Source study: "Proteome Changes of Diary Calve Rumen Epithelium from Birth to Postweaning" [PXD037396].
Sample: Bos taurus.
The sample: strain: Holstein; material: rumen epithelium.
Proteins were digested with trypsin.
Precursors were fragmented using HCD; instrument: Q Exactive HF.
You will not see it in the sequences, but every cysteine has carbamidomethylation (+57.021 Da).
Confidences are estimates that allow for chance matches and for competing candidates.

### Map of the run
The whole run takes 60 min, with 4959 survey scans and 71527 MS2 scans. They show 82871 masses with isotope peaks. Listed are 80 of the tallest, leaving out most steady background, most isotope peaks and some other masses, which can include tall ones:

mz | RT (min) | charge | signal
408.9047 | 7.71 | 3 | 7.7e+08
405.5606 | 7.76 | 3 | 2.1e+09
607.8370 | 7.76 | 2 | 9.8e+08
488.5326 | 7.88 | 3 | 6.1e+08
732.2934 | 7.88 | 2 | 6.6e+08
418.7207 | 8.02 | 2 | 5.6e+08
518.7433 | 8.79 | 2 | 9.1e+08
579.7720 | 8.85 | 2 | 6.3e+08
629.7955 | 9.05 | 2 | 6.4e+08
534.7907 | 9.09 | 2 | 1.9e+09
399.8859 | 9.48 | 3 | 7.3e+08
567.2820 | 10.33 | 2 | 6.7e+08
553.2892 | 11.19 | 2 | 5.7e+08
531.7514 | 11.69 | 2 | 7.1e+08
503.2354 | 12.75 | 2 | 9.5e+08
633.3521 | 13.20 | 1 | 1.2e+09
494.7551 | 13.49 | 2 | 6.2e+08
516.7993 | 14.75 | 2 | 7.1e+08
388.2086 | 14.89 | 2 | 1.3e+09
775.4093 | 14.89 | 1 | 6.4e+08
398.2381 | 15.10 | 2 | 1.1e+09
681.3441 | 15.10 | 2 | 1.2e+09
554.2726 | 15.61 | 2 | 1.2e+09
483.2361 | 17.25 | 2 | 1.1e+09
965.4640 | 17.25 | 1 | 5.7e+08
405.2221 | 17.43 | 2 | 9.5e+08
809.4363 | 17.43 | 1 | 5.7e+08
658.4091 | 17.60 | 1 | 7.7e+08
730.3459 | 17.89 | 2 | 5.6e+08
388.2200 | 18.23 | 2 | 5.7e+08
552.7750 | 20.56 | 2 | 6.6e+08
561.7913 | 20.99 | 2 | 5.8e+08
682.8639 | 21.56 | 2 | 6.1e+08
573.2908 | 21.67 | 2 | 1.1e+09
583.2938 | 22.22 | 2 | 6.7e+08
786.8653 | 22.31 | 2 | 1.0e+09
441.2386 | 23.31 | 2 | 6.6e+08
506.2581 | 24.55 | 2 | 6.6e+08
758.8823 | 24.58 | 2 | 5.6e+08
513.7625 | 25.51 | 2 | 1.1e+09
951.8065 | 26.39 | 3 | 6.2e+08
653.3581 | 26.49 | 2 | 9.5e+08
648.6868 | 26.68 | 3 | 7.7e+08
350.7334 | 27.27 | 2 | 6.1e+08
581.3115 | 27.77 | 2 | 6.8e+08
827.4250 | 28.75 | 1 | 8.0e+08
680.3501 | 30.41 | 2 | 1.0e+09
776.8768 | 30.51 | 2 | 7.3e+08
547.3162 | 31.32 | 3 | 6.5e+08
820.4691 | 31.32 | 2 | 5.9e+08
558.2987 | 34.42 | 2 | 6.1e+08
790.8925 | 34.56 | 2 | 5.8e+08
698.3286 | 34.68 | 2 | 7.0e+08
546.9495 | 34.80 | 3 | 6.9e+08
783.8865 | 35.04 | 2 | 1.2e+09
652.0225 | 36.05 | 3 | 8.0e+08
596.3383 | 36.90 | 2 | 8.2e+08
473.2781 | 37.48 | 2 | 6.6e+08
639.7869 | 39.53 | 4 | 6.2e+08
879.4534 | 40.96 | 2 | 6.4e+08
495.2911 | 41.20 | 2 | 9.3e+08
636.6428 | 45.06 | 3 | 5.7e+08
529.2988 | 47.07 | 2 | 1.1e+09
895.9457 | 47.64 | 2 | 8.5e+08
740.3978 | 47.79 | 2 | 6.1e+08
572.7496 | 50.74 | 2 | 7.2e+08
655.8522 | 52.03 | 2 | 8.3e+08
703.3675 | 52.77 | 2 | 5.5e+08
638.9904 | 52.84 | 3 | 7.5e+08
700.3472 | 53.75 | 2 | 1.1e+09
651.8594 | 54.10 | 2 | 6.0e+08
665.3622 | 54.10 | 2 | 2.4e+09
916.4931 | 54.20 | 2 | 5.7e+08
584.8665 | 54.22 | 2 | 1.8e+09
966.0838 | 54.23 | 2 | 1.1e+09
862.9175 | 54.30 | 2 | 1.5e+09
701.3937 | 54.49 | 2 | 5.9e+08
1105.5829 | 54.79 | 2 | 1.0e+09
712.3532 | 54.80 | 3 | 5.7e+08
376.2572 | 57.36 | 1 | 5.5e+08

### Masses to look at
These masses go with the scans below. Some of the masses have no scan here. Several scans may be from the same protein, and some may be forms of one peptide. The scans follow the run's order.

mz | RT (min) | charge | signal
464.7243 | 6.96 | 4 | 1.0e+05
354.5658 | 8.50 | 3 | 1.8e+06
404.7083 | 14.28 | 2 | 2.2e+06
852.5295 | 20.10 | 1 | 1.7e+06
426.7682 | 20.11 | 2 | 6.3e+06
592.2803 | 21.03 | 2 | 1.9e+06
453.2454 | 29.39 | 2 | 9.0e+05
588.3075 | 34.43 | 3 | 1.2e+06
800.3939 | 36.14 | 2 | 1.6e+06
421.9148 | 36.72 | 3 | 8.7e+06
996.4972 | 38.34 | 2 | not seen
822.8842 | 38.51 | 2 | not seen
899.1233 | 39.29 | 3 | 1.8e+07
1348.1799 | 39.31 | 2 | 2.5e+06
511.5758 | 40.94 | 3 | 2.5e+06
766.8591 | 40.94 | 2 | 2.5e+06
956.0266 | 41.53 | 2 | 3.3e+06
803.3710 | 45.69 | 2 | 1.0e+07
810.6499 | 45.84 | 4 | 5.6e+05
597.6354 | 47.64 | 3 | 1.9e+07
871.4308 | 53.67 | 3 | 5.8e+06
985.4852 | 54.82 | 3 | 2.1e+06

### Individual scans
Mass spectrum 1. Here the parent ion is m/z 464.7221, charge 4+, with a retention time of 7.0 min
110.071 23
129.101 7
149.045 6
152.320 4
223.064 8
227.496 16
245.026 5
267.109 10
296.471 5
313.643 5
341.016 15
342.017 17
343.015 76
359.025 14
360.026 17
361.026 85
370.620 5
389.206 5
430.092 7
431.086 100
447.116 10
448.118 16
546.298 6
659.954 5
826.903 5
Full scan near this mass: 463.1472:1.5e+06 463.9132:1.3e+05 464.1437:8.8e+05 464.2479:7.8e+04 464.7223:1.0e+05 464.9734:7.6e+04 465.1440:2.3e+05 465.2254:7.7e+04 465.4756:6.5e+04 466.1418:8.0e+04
Best candidate: no reliable match

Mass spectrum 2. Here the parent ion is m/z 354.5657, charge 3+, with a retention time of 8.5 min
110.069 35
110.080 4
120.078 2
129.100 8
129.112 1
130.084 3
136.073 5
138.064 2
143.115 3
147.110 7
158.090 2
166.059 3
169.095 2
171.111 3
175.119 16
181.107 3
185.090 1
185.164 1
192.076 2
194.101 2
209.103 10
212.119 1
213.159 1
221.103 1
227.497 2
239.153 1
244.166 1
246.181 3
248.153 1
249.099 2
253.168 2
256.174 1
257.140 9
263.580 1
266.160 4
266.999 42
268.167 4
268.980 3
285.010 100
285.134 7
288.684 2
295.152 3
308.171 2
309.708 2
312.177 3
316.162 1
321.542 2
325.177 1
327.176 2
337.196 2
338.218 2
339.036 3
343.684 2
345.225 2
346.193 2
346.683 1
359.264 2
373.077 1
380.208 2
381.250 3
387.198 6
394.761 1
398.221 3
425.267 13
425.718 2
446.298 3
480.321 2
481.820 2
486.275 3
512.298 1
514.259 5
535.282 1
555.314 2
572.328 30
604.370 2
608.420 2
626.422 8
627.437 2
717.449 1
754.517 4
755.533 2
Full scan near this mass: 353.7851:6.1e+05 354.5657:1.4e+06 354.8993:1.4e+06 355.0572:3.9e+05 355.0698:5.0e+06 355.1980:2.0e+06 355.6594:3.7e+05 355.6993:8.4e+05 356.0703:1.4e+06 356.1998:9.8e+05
Best candidate: VAHKPAVLVK
Match probability: 0.99
Peak identities:
mz,ion
110.069,imm(H)
143.115,a2
147.110,y1
171.111,b2
246.181,y2
308.171,b3
321.542,y9(3+)
359.264,y3
446.298,y8(2+)
481.820,y9(2+)
626.422,y6
754.517,y7

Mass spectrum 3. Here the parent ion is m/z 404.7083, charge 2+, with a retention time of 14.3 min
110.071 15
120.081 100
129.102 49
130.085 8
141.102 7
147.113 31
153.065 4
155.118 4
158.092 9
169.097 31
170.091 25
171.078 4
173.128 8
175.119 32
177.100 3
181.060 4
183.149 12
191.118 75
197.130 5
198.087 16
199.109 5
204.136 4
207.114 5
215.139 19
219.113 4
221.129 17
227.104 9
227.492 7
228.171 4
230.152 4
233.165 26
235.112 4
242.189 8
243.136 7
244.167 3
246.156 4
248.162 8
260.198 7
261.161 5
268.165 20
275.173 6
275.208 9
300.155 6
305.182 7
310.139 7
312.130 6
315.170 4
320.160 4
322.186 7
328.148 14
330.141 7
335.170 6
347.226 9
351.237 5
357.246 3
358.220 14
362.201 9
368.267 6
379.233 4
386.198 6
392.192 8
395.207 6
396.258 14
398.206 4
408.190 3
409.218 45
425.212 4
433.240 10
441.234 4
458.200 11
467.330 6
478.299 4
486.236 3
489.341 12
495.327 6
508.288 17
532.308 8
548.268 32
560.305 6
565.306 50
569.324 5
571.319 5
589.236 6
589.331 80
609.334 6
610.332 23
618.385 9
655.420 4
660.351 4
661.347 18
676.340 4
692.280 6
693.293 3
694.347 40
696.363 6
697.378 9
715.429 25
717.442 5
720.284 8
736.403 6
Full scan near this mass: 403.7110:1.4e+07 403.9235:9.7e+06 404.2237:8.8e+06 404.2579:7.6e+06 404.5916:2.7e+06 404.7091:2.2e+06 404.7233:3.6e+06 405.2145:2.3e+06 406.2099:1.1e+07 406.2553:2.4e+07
Best candidate: FIDATNK
Match probability: 0.80
Peak identities:
mz,ion
120.081,imm(F)
129.102,y1-18
130.085,y1-17
147.113,y1
233.165,a2
261.161,b2
362.201,y3
433.240,y4
548.268,b5
661.347,y6
Probable second peptide in the scan: KVPAVPETLKK/3 at m/z 403.92, with b2 228.171, y2 275.208, b4 396.258, y4 489.341, b5 495.327, y6 715.429

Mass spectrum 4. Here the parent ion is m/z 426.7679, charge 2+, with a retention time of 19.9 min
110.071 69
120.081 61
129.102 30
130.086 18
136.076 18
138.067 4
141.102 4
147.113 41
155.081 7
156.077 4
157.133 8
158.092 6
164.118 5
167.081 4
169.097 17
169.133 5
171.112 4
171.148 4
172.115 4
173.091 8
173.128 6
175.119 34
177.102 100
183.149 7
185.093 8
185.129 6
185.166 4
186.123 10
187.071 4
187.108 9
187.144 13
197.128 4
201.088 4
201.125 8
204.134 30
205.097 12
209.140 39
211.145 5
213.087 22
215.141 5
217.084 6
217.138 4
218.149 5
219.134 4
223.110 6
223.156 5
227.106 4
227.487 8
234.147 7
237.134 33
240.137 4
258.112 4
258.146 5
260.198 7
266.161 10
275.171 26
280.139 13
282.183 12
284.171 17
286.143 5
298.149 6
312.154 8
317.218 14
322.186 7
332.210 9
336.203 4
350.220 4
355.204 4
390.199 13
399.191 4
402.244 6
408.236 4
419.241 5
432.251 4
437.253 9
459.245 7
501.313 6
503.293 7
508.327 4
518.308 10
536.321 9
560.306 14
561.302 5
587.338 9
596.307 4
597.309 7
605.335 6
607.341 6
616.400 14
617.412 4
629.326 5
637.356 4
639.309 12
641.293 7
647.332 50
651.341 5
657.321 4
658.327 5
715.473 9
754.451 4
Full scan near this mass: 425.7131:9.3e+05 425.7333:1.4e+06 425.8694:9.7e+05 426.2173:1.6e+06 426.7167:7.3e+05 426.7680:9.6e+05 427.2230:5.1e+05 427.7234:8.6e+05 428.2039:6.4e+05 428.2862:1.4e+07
Best candidate: HVLSVLGK
Match probability: 0.99
Peak identities:
mz,ion
110.071,imm(H)
129.102,y1-18
130.086,y1-17
147.113,y1
186.123,y2-18
187.108,y2-17
204.134,y2
209.140,a2
237.134,b2
317.218,y3
332.210,b3-18
350.220,b3
419.241,b4-18
437.253,b4
508.327,a5
518.308,b5-18
536.321,b5
616.400,y6
715.473,y7
Probable second peptide in the scan: GFSGLDGAK/2 at m/z 426.22, with b2 205.097, y2 218.149, y3 275.171, y4 390.199, y6 560.306, y7 647.332

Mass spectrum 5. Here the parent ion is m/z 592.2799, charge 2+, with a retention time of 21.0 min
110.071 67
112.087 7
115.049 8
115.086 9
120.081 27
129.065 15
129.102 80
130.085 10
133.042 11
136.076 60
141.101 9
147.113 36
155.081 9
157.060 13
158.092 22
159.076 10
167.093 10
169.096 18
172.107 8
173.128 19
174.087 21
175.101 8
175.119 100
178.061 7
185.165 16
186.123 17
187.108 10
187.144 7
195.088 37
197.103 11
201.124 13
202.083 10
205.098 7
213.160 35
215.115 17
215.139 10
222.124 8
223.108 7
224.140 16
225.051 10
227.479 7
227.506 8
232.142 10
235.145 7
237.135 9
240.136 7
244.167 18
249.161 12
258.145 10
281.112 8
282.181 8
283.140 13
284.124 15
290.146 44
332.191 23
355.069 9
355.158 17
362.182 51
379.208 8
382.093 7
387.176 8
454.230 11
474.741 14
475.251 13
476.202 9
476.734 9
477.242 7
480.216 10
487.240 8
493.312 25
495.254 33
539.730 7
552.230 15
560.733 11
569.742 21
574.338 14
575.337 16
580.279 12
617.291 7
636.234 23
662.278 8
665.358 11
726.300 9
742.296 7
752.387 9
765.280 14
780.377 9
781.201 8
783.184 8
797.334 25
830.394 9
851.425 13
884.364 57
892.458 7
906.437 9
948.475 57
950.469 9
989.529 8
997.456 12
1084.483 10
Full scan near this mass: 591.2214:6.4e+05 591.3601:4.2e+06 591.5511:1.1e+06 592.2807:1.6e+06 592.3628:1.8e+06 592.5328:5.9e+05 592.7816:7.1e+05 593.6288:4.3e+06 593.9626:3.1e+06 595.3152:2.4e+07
Best candidate: VSISGCGSNFR
Match probability: 0.99
Peak identities:
mz,ion
112.087,imm(R-17)
120.081,imm(F)
133.042,imm(C(cam))
158.092,y1-17
169.096,b2-18
175.119,y1
187.108,b2
282.181,b3-18
580.279,y5
797.334,y7
884.364,y8
997.456,y9
1084.483,y10

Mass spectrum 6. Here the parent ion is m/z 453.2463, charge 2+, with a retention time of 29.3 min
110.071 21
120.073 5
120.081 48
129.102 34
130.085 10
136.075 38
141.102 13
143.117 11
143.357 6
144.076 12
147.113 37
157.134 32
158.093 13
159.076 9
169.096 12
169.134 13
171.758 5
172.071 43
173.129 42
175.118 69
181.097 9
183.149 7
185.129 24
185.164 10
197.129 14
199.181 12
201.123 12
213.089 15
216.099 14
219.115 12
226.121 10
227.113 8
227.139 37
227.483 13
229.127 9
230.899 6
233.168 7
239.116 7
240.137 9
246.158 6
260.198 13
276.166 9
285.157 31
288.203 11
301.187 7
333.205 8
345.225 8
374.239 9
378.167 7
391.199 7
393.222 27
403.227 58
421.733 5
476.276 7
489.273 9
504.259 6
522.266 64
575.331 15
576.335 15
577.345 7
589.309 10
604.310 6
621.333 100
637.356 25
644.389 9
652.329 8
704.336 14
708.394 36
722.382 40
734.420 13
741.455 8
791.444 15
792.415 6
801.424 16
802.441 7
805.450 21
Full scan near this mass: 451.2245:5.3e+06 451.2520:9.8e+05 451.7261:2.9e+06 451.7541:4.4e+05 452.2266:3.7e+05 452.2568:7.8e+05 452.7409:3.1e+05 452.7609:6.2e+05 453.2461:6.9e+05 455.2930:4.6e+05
Best candidate: NGLVEFAR
Match probability: 0.99
Peak identities:
mz,ion
120.081,imm(F)
144.076,a2
158.093,y1-17
172.071,b2
175.118,y1
229.127,y2-17
246.158,y2
285.157,b3
393.222,y3
489.273,int LVEF
504.259,y4-18
522.266,y4
604.310,y5-17
621.333,y5
734.420,y6
791.444,y7

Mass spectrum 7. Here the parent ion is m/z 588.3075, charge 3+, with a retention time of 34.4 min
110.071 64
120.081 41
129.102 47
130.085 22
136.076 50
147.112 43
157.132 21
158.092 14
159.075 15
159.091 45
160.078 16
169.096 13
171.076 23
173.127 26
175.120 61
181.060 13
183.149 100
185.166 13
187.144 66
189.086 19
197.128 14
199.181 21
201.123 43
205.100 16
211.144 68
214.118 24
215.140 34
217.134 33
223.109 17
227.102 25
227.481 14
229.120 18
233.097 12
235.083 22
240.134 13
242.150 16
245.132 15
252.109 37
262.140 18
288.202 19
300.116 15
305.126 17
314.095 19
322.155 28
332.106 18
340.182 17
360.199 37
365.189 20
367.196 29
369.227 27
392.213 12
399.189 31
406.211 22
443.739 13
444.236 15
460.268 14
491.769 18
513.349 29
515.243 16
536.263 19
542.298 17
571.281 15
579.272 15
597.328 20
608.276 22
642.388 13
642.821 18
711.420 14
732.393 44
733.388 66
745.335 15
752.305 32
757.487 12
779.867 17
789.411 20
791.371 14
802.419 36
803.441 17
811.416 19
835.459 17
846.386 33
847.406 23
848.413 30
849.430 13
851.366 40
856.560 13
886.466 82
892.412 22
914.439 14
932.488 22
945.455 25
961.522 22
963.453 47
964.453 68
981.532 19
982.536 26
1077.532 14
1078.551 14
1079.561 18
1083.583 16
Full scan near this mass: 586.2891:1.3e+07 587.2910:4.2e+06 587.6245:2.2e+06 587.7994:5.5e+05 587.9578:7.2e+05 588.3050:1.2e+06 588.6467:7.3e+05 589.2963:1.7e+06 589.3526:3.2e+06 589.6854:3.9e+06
Best candidate: NHLLPEIVTHMQSSR isolated at M+1
Match probability: 0.85
Peak identities:
mz,ion
110.071,imm(H)
158.092,y1-17
175.120,y1
235.083,b2-17
252.109,b2
365.189,b3
460.268,b4-18
608.276,y5
642.821,y11(2+)
745.335,y6
846.386,y7
945.455,y8

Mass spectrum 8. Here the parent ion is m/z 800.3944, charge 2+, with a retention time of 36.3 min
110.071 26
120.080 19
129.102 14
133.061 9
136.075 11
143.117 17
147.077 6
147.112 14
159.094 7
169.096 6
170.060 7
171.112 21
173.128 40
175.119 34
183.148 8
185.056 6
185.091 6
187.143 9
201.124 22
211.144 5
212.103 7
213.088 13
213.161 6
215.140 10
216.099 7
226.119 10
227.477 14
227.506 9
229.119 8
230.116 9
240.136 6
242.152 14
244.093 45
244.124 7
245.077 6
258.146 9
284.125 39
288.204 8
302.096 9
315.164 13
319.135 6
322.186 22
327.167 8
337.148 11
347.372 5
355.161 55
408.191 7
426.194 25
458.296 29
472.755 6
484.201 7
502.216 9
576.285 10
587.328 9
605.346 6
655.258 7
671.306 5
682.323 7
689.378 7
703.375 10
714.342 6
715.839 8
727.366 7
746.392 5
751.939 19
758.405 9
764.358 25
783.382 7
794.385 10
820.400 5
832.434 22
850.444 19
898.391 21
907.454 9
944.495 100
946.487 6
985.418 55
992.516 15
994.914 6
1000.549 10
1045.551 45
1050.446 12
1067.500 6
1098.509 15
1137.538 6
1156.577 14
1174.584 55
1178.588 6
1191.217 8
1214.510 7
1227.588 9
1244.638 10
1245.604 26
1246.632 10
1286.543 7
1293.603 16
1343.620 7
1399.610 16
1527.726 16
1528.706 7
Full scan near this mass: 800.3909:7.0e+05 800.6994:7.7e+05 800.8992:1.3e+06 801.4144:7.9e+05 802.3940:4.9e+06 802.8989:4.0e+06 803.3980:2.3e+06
Best candidate: [Acetyl]-SGPAAETPSAIQICR
Match probability: 0.95
Peak identities:
mz,ion
175.119,y1
226.119,int GPA
240.136,int PAA
284.125,b3
327.167,a4
337.148,b4-18
355.161,b4
408.191,b5-18
426.194,b5
472.755,y8(2+)
576.285,y4
689.378,y5
727.366,y14-17(2+)
944.495,y8
1045.551,y9
1156.577,y10-18
1174.584,y10
1245.604,y11
Probable second peptide in the scan: SLGDEISSETSGDFR/2 at m/z 800.36, with b2 201.124, b3 258.146, y2 322.186, b5 502.216, y8 898.391, y9 985.418, y10 1098.509

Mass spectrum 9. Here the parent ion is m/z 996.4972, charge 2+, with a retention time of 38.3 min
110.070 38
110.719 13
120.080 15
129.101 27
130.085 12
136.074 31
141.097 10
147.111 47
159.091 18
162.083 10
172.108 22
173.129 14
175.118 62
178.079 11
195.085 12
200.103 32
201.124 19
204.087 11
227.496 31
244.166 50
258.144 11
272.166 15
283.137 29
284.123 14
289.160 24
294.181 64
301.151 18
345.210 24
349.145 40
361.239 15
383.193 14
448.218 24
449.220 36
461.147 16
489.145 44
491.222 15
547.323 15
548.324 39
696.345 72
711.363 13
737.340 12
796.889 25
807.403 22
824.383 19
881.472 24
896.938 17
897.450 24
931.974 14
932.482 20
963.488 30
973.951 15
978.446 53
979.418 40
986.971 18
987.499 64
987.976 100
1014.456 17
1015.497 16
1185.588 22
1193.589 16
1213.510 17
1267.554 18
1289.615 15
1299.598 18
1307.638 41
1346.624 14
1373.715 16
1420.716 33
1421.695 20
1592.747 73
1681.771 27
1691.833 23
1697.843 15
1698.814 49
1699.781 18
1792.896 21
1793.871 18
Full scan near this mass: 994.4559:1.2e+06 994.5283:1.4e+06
Best candidate: QATVGDINTERPGMLDFK
Match probability: 0.99
Peak identities:
mz,ion
120.080,imm(F)
129.101,y1-18
130.085,y1-17
147.111,y1
172.108,a2
173.129,int TV-28
200.103,b2
201.124,int TV
258.144,int TVG
283.137,b3-18
284.123,b3-17
294.181,y2
301.151,b3
383.193,b4-17
796.889,y14(2+)
807.403,y7
896.938,y16(2+)
932.482,y17(2+)
987.499,precursor-18(2+)
987.976,precursor-17(2+)
1185.588,b11
1193.589,y10
1289.615,y11-18
1307.638,y11
1420.716,y12
1592.747,y14
1681.771,b16-17
1691.833,y15
1698.814,b16
1792.896,y16

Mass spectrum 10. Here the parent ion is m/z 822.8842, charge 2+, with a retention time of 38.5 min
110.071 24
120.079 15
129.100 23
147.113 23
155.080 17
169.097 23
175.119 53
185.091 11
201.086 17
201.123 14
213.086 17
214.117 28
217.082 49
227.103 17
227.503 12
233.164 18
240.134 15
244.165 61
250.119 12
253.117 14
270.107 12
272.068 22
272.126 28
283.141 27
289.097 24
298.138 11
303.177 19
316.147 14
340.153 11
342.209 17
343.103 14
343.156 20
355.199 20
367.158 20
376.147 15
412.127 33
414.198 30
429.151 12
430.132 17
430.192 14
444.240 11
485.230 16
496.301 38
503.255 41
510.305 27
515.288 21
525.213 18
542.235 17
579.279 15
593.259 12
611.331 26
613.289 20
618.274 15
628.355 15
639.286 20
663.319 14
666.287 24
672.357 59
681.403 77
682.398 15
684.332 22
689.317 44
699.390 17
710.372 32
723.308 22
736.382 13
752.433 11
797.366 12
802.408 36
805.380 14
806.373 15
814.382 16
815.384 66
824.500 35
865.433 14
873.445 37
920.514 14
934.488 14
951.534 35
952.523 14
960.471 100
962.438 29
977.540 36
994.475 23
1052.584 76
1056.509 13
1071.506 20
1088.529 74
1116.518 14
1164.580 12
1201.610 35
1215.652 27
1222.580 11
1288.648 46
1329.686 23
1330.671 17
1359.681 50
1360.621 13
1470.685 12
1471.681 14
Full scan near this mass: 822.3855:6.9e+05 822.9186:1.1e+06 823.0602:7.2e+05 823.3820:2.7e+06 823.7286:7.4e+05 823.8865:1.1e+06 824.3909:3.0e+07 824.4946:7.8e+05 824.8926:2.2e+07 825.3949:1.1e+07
Best candidate: [Gln->pyro-Glu]-QCASLQTAIADAEQR
Match probability: 0.99
Peak identities:
mz,ion
175.119,y1
272.068,b2
303.177,y2
343.103,b3
412.127,b4-18
430.132,b4
503.255,y4
525.213,b5-18
618.274,y5
689.317,y6
802.408,y7
814.382,precursor-17(2+)
873.445,y8
1215.652,y11

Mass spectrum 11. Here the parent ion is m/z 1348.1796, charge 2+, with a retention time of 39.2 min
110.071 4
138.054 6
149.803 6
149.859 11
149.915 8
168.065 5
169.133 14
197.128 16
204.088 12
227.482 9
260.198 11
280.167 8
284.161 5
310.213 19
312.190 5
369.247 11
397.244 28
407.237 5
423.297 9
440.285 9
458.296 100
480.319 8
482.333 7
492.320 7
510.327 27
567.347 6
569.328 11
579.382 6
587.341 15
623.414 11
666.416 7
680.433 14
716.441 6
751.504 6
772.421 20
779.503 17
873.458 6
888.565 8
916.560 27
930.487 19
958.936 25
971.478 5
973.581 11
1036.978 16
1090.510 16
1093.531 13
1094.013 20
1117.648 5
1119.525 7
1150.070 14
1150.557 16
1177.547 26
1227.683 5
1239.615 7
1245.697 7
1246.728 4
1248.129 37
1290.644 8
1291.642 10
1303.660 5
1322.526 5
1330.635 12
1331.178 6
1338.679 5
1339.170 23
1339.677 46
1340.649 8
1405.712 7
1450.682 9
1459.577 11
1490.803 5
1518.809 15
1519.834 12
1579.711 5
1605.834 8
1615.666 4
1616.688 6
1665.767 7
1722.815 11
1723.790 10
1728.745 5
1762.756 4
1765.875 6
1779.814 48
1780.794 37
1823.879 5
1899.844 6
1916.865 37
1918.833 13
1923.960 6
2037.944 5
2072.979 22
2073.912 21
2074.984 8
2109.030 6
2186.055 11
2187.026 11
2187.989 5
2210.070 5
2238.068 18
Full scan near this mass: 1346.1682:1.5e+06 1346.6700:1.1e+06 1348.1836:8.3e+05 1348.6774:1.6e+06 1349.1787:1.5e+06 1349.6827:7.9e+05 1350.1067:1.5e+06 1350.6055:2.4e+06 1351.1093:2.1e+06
Best candidate: LSPVILGVHGGSQCLSCGTGQEPTLK
Match probability: 0.99
Peak identities:
mz,ion
110.071,imm(H)
169.133,int PV-28
197.128,int PV
260.198,y2
280.167,b3-18
284.161,int SPV
310.213,int PVI
312.190,int PTL
397.244,b4
423.297,int PVIL
440.285,y4-18
458.296,y4
480.319,int PVILG
482.333,a5
492.320,b5-18
510.327,b5
569.328,y5-18
587.341,y5
623.414,b6
680.433,b7
751.504,a8
772.421,y7
779.503,b8
873.458,y8
888.565,a9
916.560,b9
930.487,y9
958.936,y18(2+)
973.581,b10
1036.978,y20(2+)
1090.510,y10
1093.531,y21(2+)
1117.648,b12
1119.525,b22(2+)
1150.070,y22(2+)
1177.547,y11
1227.683,b13-18
1239.615,y24-17(2+)
1245.697,b13
1248.129,y24(2+)
1290.644,y12
1291.642,y25(2+)
1339.170,precursor-18(2+)
1339.677,precursor-17(2+)
1405.712,b14
1450.682,y13
1518.809,b15
1605.834,b16
1665.767,y15
1762.756,y17-17
1765.875,b17
1779.814,y17
1899.844,y18-17
1916.865,y18
1923.960,b19
2072.979,y20
2109.030,b21
2186.055,y21
2210.070,a22
2238.068,b22

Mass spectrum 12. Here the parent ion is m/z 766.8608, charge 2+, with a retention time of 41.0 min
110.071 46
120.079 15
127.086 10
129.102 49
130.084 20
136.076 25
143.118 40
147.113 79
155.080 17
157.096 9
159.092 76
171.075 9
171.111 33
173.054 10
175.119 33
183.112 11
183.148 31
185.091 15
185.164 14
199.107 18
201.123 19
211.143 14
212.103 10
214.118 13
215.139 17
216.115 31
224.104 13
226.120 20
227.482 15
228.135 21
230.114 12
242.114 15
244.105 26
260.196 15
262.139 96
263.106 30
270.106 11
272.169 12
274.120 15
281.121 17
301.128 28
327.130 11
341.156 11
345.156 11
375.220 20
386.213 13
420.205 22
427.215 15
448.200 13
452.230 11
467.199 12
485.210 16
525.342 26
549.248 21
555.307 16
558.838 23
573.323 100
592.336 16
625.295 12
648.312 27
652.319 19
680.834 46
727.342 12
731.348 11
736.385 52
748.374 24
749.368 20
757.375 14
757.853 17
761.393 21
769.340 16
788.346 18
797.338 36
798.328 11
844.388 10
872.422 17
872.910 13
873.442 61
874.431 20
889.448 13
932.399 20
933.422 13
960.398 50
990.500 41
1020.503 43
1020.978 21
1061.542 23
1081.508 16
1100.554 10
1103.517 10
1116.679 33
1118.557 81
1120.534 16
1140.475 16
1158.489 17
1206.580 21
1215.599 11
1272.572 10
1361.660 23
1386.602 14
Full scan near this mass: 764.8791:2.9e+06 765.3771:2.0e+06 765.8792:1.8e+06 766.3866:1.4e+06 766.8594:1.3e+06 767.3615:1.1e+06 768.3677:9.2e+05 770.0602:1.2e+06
Best candidate: GDGPWFHYPTIDK
Match probability: 0.99
Peak identities:
mz,ion
110.071,imm(H)
120.079,imm(F)
129.102,y1-18
130.084,y1-17
136.076,imm(Y)
147.113,y1
159.092,imm(W)
173.054,b2
262.139,y2
270.106,int DGP
327.130,b4
341.156,int GPW
375.220,y3
427.215,int PTID
555.307,y5-18
573.323,y5
652.319,y10(2+)
680.834,y11(2+)
736.385,y6
757.853,precursor-18(2+)
769.340,a7
797.338,b7
873.442,y7
932.399,a8
960.398,b8
1020.503,y8
1140.475,b10-18
1158.489,b10
1206.580,y9
1386.602,b12
Probable second peptide in the scan: AVGWGATQLVESADK/2 at m/z 766.38, with b2 171.111, b3 228.135, y4 420.205, y5 549.248, y6 648.312, y9 990.500, y10 1061.542, y11 1118.557, y13 1361.660

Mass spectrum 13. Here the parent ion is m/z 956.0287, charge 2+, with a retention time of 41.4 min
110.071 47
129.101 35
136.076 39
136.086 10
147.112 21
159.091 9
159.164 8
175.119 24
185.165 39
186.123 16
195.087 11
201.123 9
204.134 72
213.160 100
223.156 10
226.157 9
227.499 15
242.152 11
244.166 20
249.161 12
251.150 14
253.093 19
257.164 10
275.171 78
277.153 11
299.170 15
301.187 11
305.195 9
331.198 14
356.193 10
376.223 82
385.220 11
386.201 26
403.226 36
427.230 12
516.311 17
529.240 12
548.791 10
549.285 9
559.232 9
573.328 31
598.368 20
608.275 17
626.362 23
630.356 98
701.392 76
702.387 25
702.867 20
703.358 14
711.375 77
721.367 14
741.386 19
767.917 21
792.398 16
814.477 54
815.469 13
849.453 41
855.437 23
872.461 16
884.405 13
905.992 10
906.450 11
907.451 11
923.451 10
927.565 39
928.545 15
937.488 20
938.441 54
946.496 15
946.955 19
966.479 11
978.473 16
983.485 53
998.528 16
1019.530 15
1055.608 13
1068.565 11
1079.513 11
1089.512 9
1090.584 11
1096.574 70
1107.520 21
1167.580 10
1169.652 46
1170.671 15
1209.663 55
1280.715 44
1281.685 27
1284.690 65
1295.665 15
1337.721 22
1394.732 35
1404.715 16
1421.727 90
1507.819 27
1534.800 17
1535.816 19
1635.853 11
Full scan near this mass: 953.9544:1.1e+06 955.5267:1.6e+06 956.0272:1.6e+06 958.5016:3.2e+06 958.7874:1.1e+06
Best candidate: VLYLHDNQLLAGGLQAGK isolated at M+1
Match probability: 0.99
Peak identities:
mz,ion
110.071,imm(H)
129.101,y1-18
136.076,imm(Y)
147.112,y1
185.165,a2
186.123,y2-18
204.134,y2
213.160,b2
223.156,int LH-28
249.161,int LY-28
251.150,int LH
253.093,int HD
275.171,y3
277.153,int LY
299.170,int GLQ
356.193,int NQL
376.223,b3
385.220,y4-18
386.201,y4-17
403.226,y4
516.311,y5
529.240,int YLHD
548.791,b9(2+)
573.328,y6
598.368,a5
626.362,b5
630.356,y7
701.392,y8
702.867,y14-17(2+)
711.375,y14(2+)
741.386,b6
767.917,y15(2+)
814.477,y9
849.453,y16(2+)
855.437,b7
905.992,y17(2+)
927.565,y10
966.479,b8-17
983.485,b8
1055.608,y11
1096.574,b9
1169.652,y12
1209.663,b10
1280.715,b11
1284.690,y13
1337.721,b12
1394.732,b13
1404.715,y14-17
1421.727,y14
1507.819,b14
1635.853,b15

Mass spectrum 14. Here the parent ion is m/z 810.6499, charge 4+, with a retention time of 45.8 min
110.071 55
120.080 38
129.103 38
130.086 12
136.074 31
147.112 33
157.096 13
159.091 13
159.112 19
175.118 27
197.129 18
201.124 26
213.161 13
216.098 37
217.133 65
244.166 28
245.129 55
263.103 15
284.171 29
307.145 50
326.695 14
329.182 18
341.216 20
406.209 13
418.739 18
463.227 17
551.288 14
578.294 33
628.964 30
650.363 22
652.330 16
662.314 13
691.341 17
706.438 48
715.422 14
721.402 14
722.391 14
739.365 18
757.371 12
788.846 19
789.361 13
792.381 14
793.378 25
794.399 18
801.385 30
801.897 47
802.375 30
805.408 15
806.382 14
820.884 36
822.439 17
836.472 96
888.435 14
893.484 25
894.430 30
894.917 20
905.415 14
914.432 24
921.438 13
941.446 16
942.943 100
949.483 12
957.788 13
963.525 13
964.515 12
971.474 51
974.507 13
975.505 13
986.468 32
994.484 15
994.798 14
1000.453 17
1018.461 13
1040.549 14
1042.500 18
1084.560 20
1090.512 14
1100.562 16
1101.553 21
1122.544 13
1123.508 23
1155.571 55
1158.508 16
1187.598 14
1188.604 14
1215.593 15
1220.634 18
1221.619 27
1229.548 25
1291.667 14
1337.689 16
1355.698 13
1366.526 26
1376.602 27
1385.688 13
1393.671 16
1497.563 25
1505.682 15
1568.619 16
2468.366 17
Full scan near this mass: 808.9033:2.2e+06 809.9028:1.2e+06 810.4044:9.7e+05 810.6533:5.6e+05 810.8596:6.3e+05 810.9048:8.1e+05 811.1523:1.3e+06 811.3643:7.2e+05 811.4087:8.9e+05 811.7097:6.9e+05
Best candidate: LTAQHVATAFDLSPFTSACHLGGCTGALAHK
Match probability: 0.99
Peak identities:
mz,ion
110.071,imm(H)
120.080,imm(F)
129.103,y1-18
130.086,y1-17
147.112,y1
197.129,b2-18
284.171,y2
551.288,b5
578.294,b11(2+)
628.964,y18(3+)
650.363,b6
721.402,b7
805.408,b8-17
806.382,precursor-17(4+)
820.884,y16(2+)
822.439,b8
893.484,b9
894.430,y17(2+)
942.943,y18(2+)
971.474,y10
986.468,y19(2+)
1040.549,b10
1084.560,y11
1155.571,b11
1221.619,y12
1337.689,b13-18
1355.698,b13

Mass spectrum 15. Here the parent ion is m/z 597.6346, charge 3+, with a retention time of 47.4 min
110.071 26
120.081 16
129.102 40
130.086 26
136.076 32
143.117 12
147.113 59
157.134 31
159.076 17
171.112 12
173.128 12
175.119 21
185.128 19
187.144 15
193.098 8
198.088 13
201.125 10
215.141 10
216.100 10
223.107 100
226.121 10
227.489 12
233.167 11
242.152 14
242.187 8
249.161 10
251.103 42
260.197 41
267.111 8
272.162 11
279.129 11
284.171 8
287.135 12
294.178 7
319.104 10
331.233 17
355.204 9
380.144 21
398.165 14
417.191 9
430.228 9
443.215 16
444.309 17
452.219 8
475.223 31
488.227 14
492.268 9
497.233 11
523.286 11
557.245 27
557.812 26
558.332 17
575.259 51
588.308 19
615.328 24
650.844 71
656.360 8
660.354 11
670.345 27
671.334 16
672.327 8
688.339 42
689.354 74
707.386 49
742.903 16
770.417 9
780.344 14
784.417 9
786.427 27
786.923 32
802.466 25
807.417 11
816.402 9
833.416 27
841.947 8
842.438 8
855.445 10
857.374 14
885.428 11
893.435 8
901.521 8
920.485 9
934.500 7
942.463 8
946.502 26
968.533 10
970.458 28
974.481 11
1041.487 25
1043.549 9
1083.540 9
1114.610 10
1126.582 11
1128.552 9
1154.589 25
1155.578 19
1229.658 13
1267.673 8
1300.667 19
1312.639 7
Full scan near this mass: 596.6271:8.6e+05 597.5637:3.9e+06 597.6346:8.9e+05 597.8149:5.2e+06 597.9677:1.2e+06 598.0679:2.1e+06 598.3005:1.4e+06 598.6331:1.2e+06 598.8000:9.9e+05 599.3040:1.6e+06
Best candidate: KQCASLQTAIADAEQR isolated at M+1
Match probability: 0.50
Peak identities:
mz,ion
120.081,b2-18(2+)
175.119,y1
279.129,b5-18(2+)
417.191,b3
488.227,b4
557.245,b5-18
575.259,b5
688.339,b6
816.402,b7
974.481,y9
1154.589,b11-18
1155.578,b11-17

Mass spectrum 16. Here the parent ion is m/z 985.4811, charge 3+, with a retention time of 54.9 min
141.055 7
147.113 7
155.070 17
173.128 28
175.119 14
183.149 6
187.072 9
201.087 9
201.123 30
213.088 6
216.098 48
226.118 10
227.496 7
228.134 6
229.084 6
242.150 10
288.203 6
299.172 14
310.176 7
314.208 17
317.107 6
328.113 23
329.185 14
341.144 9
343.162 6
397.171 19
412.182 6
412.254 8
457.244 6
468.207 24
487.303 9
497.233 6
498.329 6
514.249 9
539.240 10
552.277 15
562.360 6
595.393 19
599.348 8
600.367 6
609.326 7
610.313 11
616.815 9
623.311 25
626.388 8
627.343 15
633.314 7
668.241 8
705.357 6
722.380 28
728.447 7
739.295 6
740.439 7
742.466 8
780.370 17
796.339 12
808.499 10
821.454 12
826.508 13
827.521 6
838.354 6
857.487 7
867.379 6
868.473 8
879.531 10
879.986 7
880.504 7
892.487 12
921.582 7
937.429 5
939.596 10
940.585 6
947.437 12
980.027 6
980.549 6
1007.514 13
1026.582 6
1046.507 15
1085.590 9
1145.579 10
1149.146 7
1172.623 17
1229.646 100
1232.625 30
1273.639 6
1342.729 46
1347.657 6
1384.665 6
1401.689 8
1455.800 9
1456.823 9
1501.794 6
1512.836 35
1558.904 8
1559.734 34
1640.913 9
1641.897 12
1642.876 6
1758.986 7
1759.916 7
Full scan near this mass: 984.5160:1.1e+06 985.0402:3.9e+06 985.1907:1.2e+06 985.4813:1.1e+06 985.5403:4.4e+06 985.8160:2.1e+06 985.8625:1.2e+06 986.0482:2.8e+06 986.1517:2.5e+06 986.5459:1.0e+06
Best candidate: [Gln->pyro-Glu]-QVEGAAQEAVTSAGTAVQQVVDQATEAGQK
Match probability: 0.90
Peak identities:
mz,ion
147.113,y1
397.171,b4
468.207,b5
539.240,b6
633.314,y6
796.339,b8
867.379,b9
947.437,y9
1046.507,y10
1145.579,y11
1273.639,y12
1384.665,y13-17
1401.689,y13

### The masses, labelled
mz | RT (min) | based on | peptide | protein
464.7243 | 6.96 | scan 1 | unlabelled | -
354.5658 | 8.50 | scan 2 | VAHKPAVLVK | DHODH
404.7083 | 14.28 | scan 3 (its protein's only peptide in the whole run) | FIDATNK (uncertain) | ANKS1B, if the peptide is right (rests on one peptide)
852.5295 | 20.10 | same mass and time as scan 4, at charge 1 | HVLSVLGK | GSS
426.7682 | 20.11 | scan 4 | HVLSVLGK | GSS
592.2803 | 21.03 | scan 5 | VSISGCGSNFR | KRT75 (or a close relative)
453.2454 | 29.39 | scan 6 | NGLVEFAR | ATIC
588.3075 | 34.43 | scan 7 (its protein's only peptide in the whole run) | NHLLPEIVTHMQSSR isolated at M+1 | NTPCR (rests on one peptide)
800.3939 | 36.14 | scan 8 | [Acetyl]-SGPAAETPSAIQICR | ACOT7
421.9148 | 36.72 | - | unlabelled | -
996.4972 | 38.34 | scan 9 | QATVGDINTERPGMLDFK | DBI
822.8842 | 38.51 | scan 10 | [Gln->pyro-Glu]-QCASLQTAIADAEQR | KRT75 (or a close relative)
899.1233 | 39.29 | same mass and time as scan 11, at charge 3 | LSPVILGVHGGSQCLSCGTGQEPTLK | IL1F5
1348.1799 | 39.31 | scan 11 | LSPVILGVHGGSQCLSCGTGQEPTLK | IL1F5
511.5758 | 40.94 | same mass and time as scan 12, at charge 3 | GDGPWFHYPTIDK | NDUFB5
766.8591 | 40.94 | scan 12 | GDGPWFHYPTIDK | NDUFB5
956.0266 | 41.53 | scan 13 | VLYLHDNQLLAGGLQAGK isolated at M+1 | IL1F5
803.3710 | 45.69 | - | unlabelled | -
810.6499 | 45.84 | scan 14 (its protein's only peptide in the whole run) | LTAQHVATAFDLSPFTSACHLGGCTGALAHK | Acetylserotonin O-methyltransferase like (A0ABI0NWZ4) (rests on one peptide)
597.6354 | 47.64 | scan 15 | KQCASLQTAIADAEQR isolated at M+1 (only a guess) | KRT75 (or a close relative), if the peptide is right
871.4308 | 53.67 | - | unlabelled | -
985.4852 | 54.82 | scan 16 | [Gln->pyro-Glu]-QVEGAAQEAVTSAGTAVQQVVDQATEAGQK | ADIRF

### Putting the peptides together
- Scans 5 and 10: 2 peptides of Keratin, type II cytoskeletal 75 (KRT75, Q08D91). These scans cover residues 67-77 and 383-397 of its 543 residues. Scan 15 may belong here too.
- Scans 11 and 13: 2 peptides of Interleukin-1 (IL1F5, Q0VC52). These scans cover residues 18-35 and 54-79 of its 155 residues.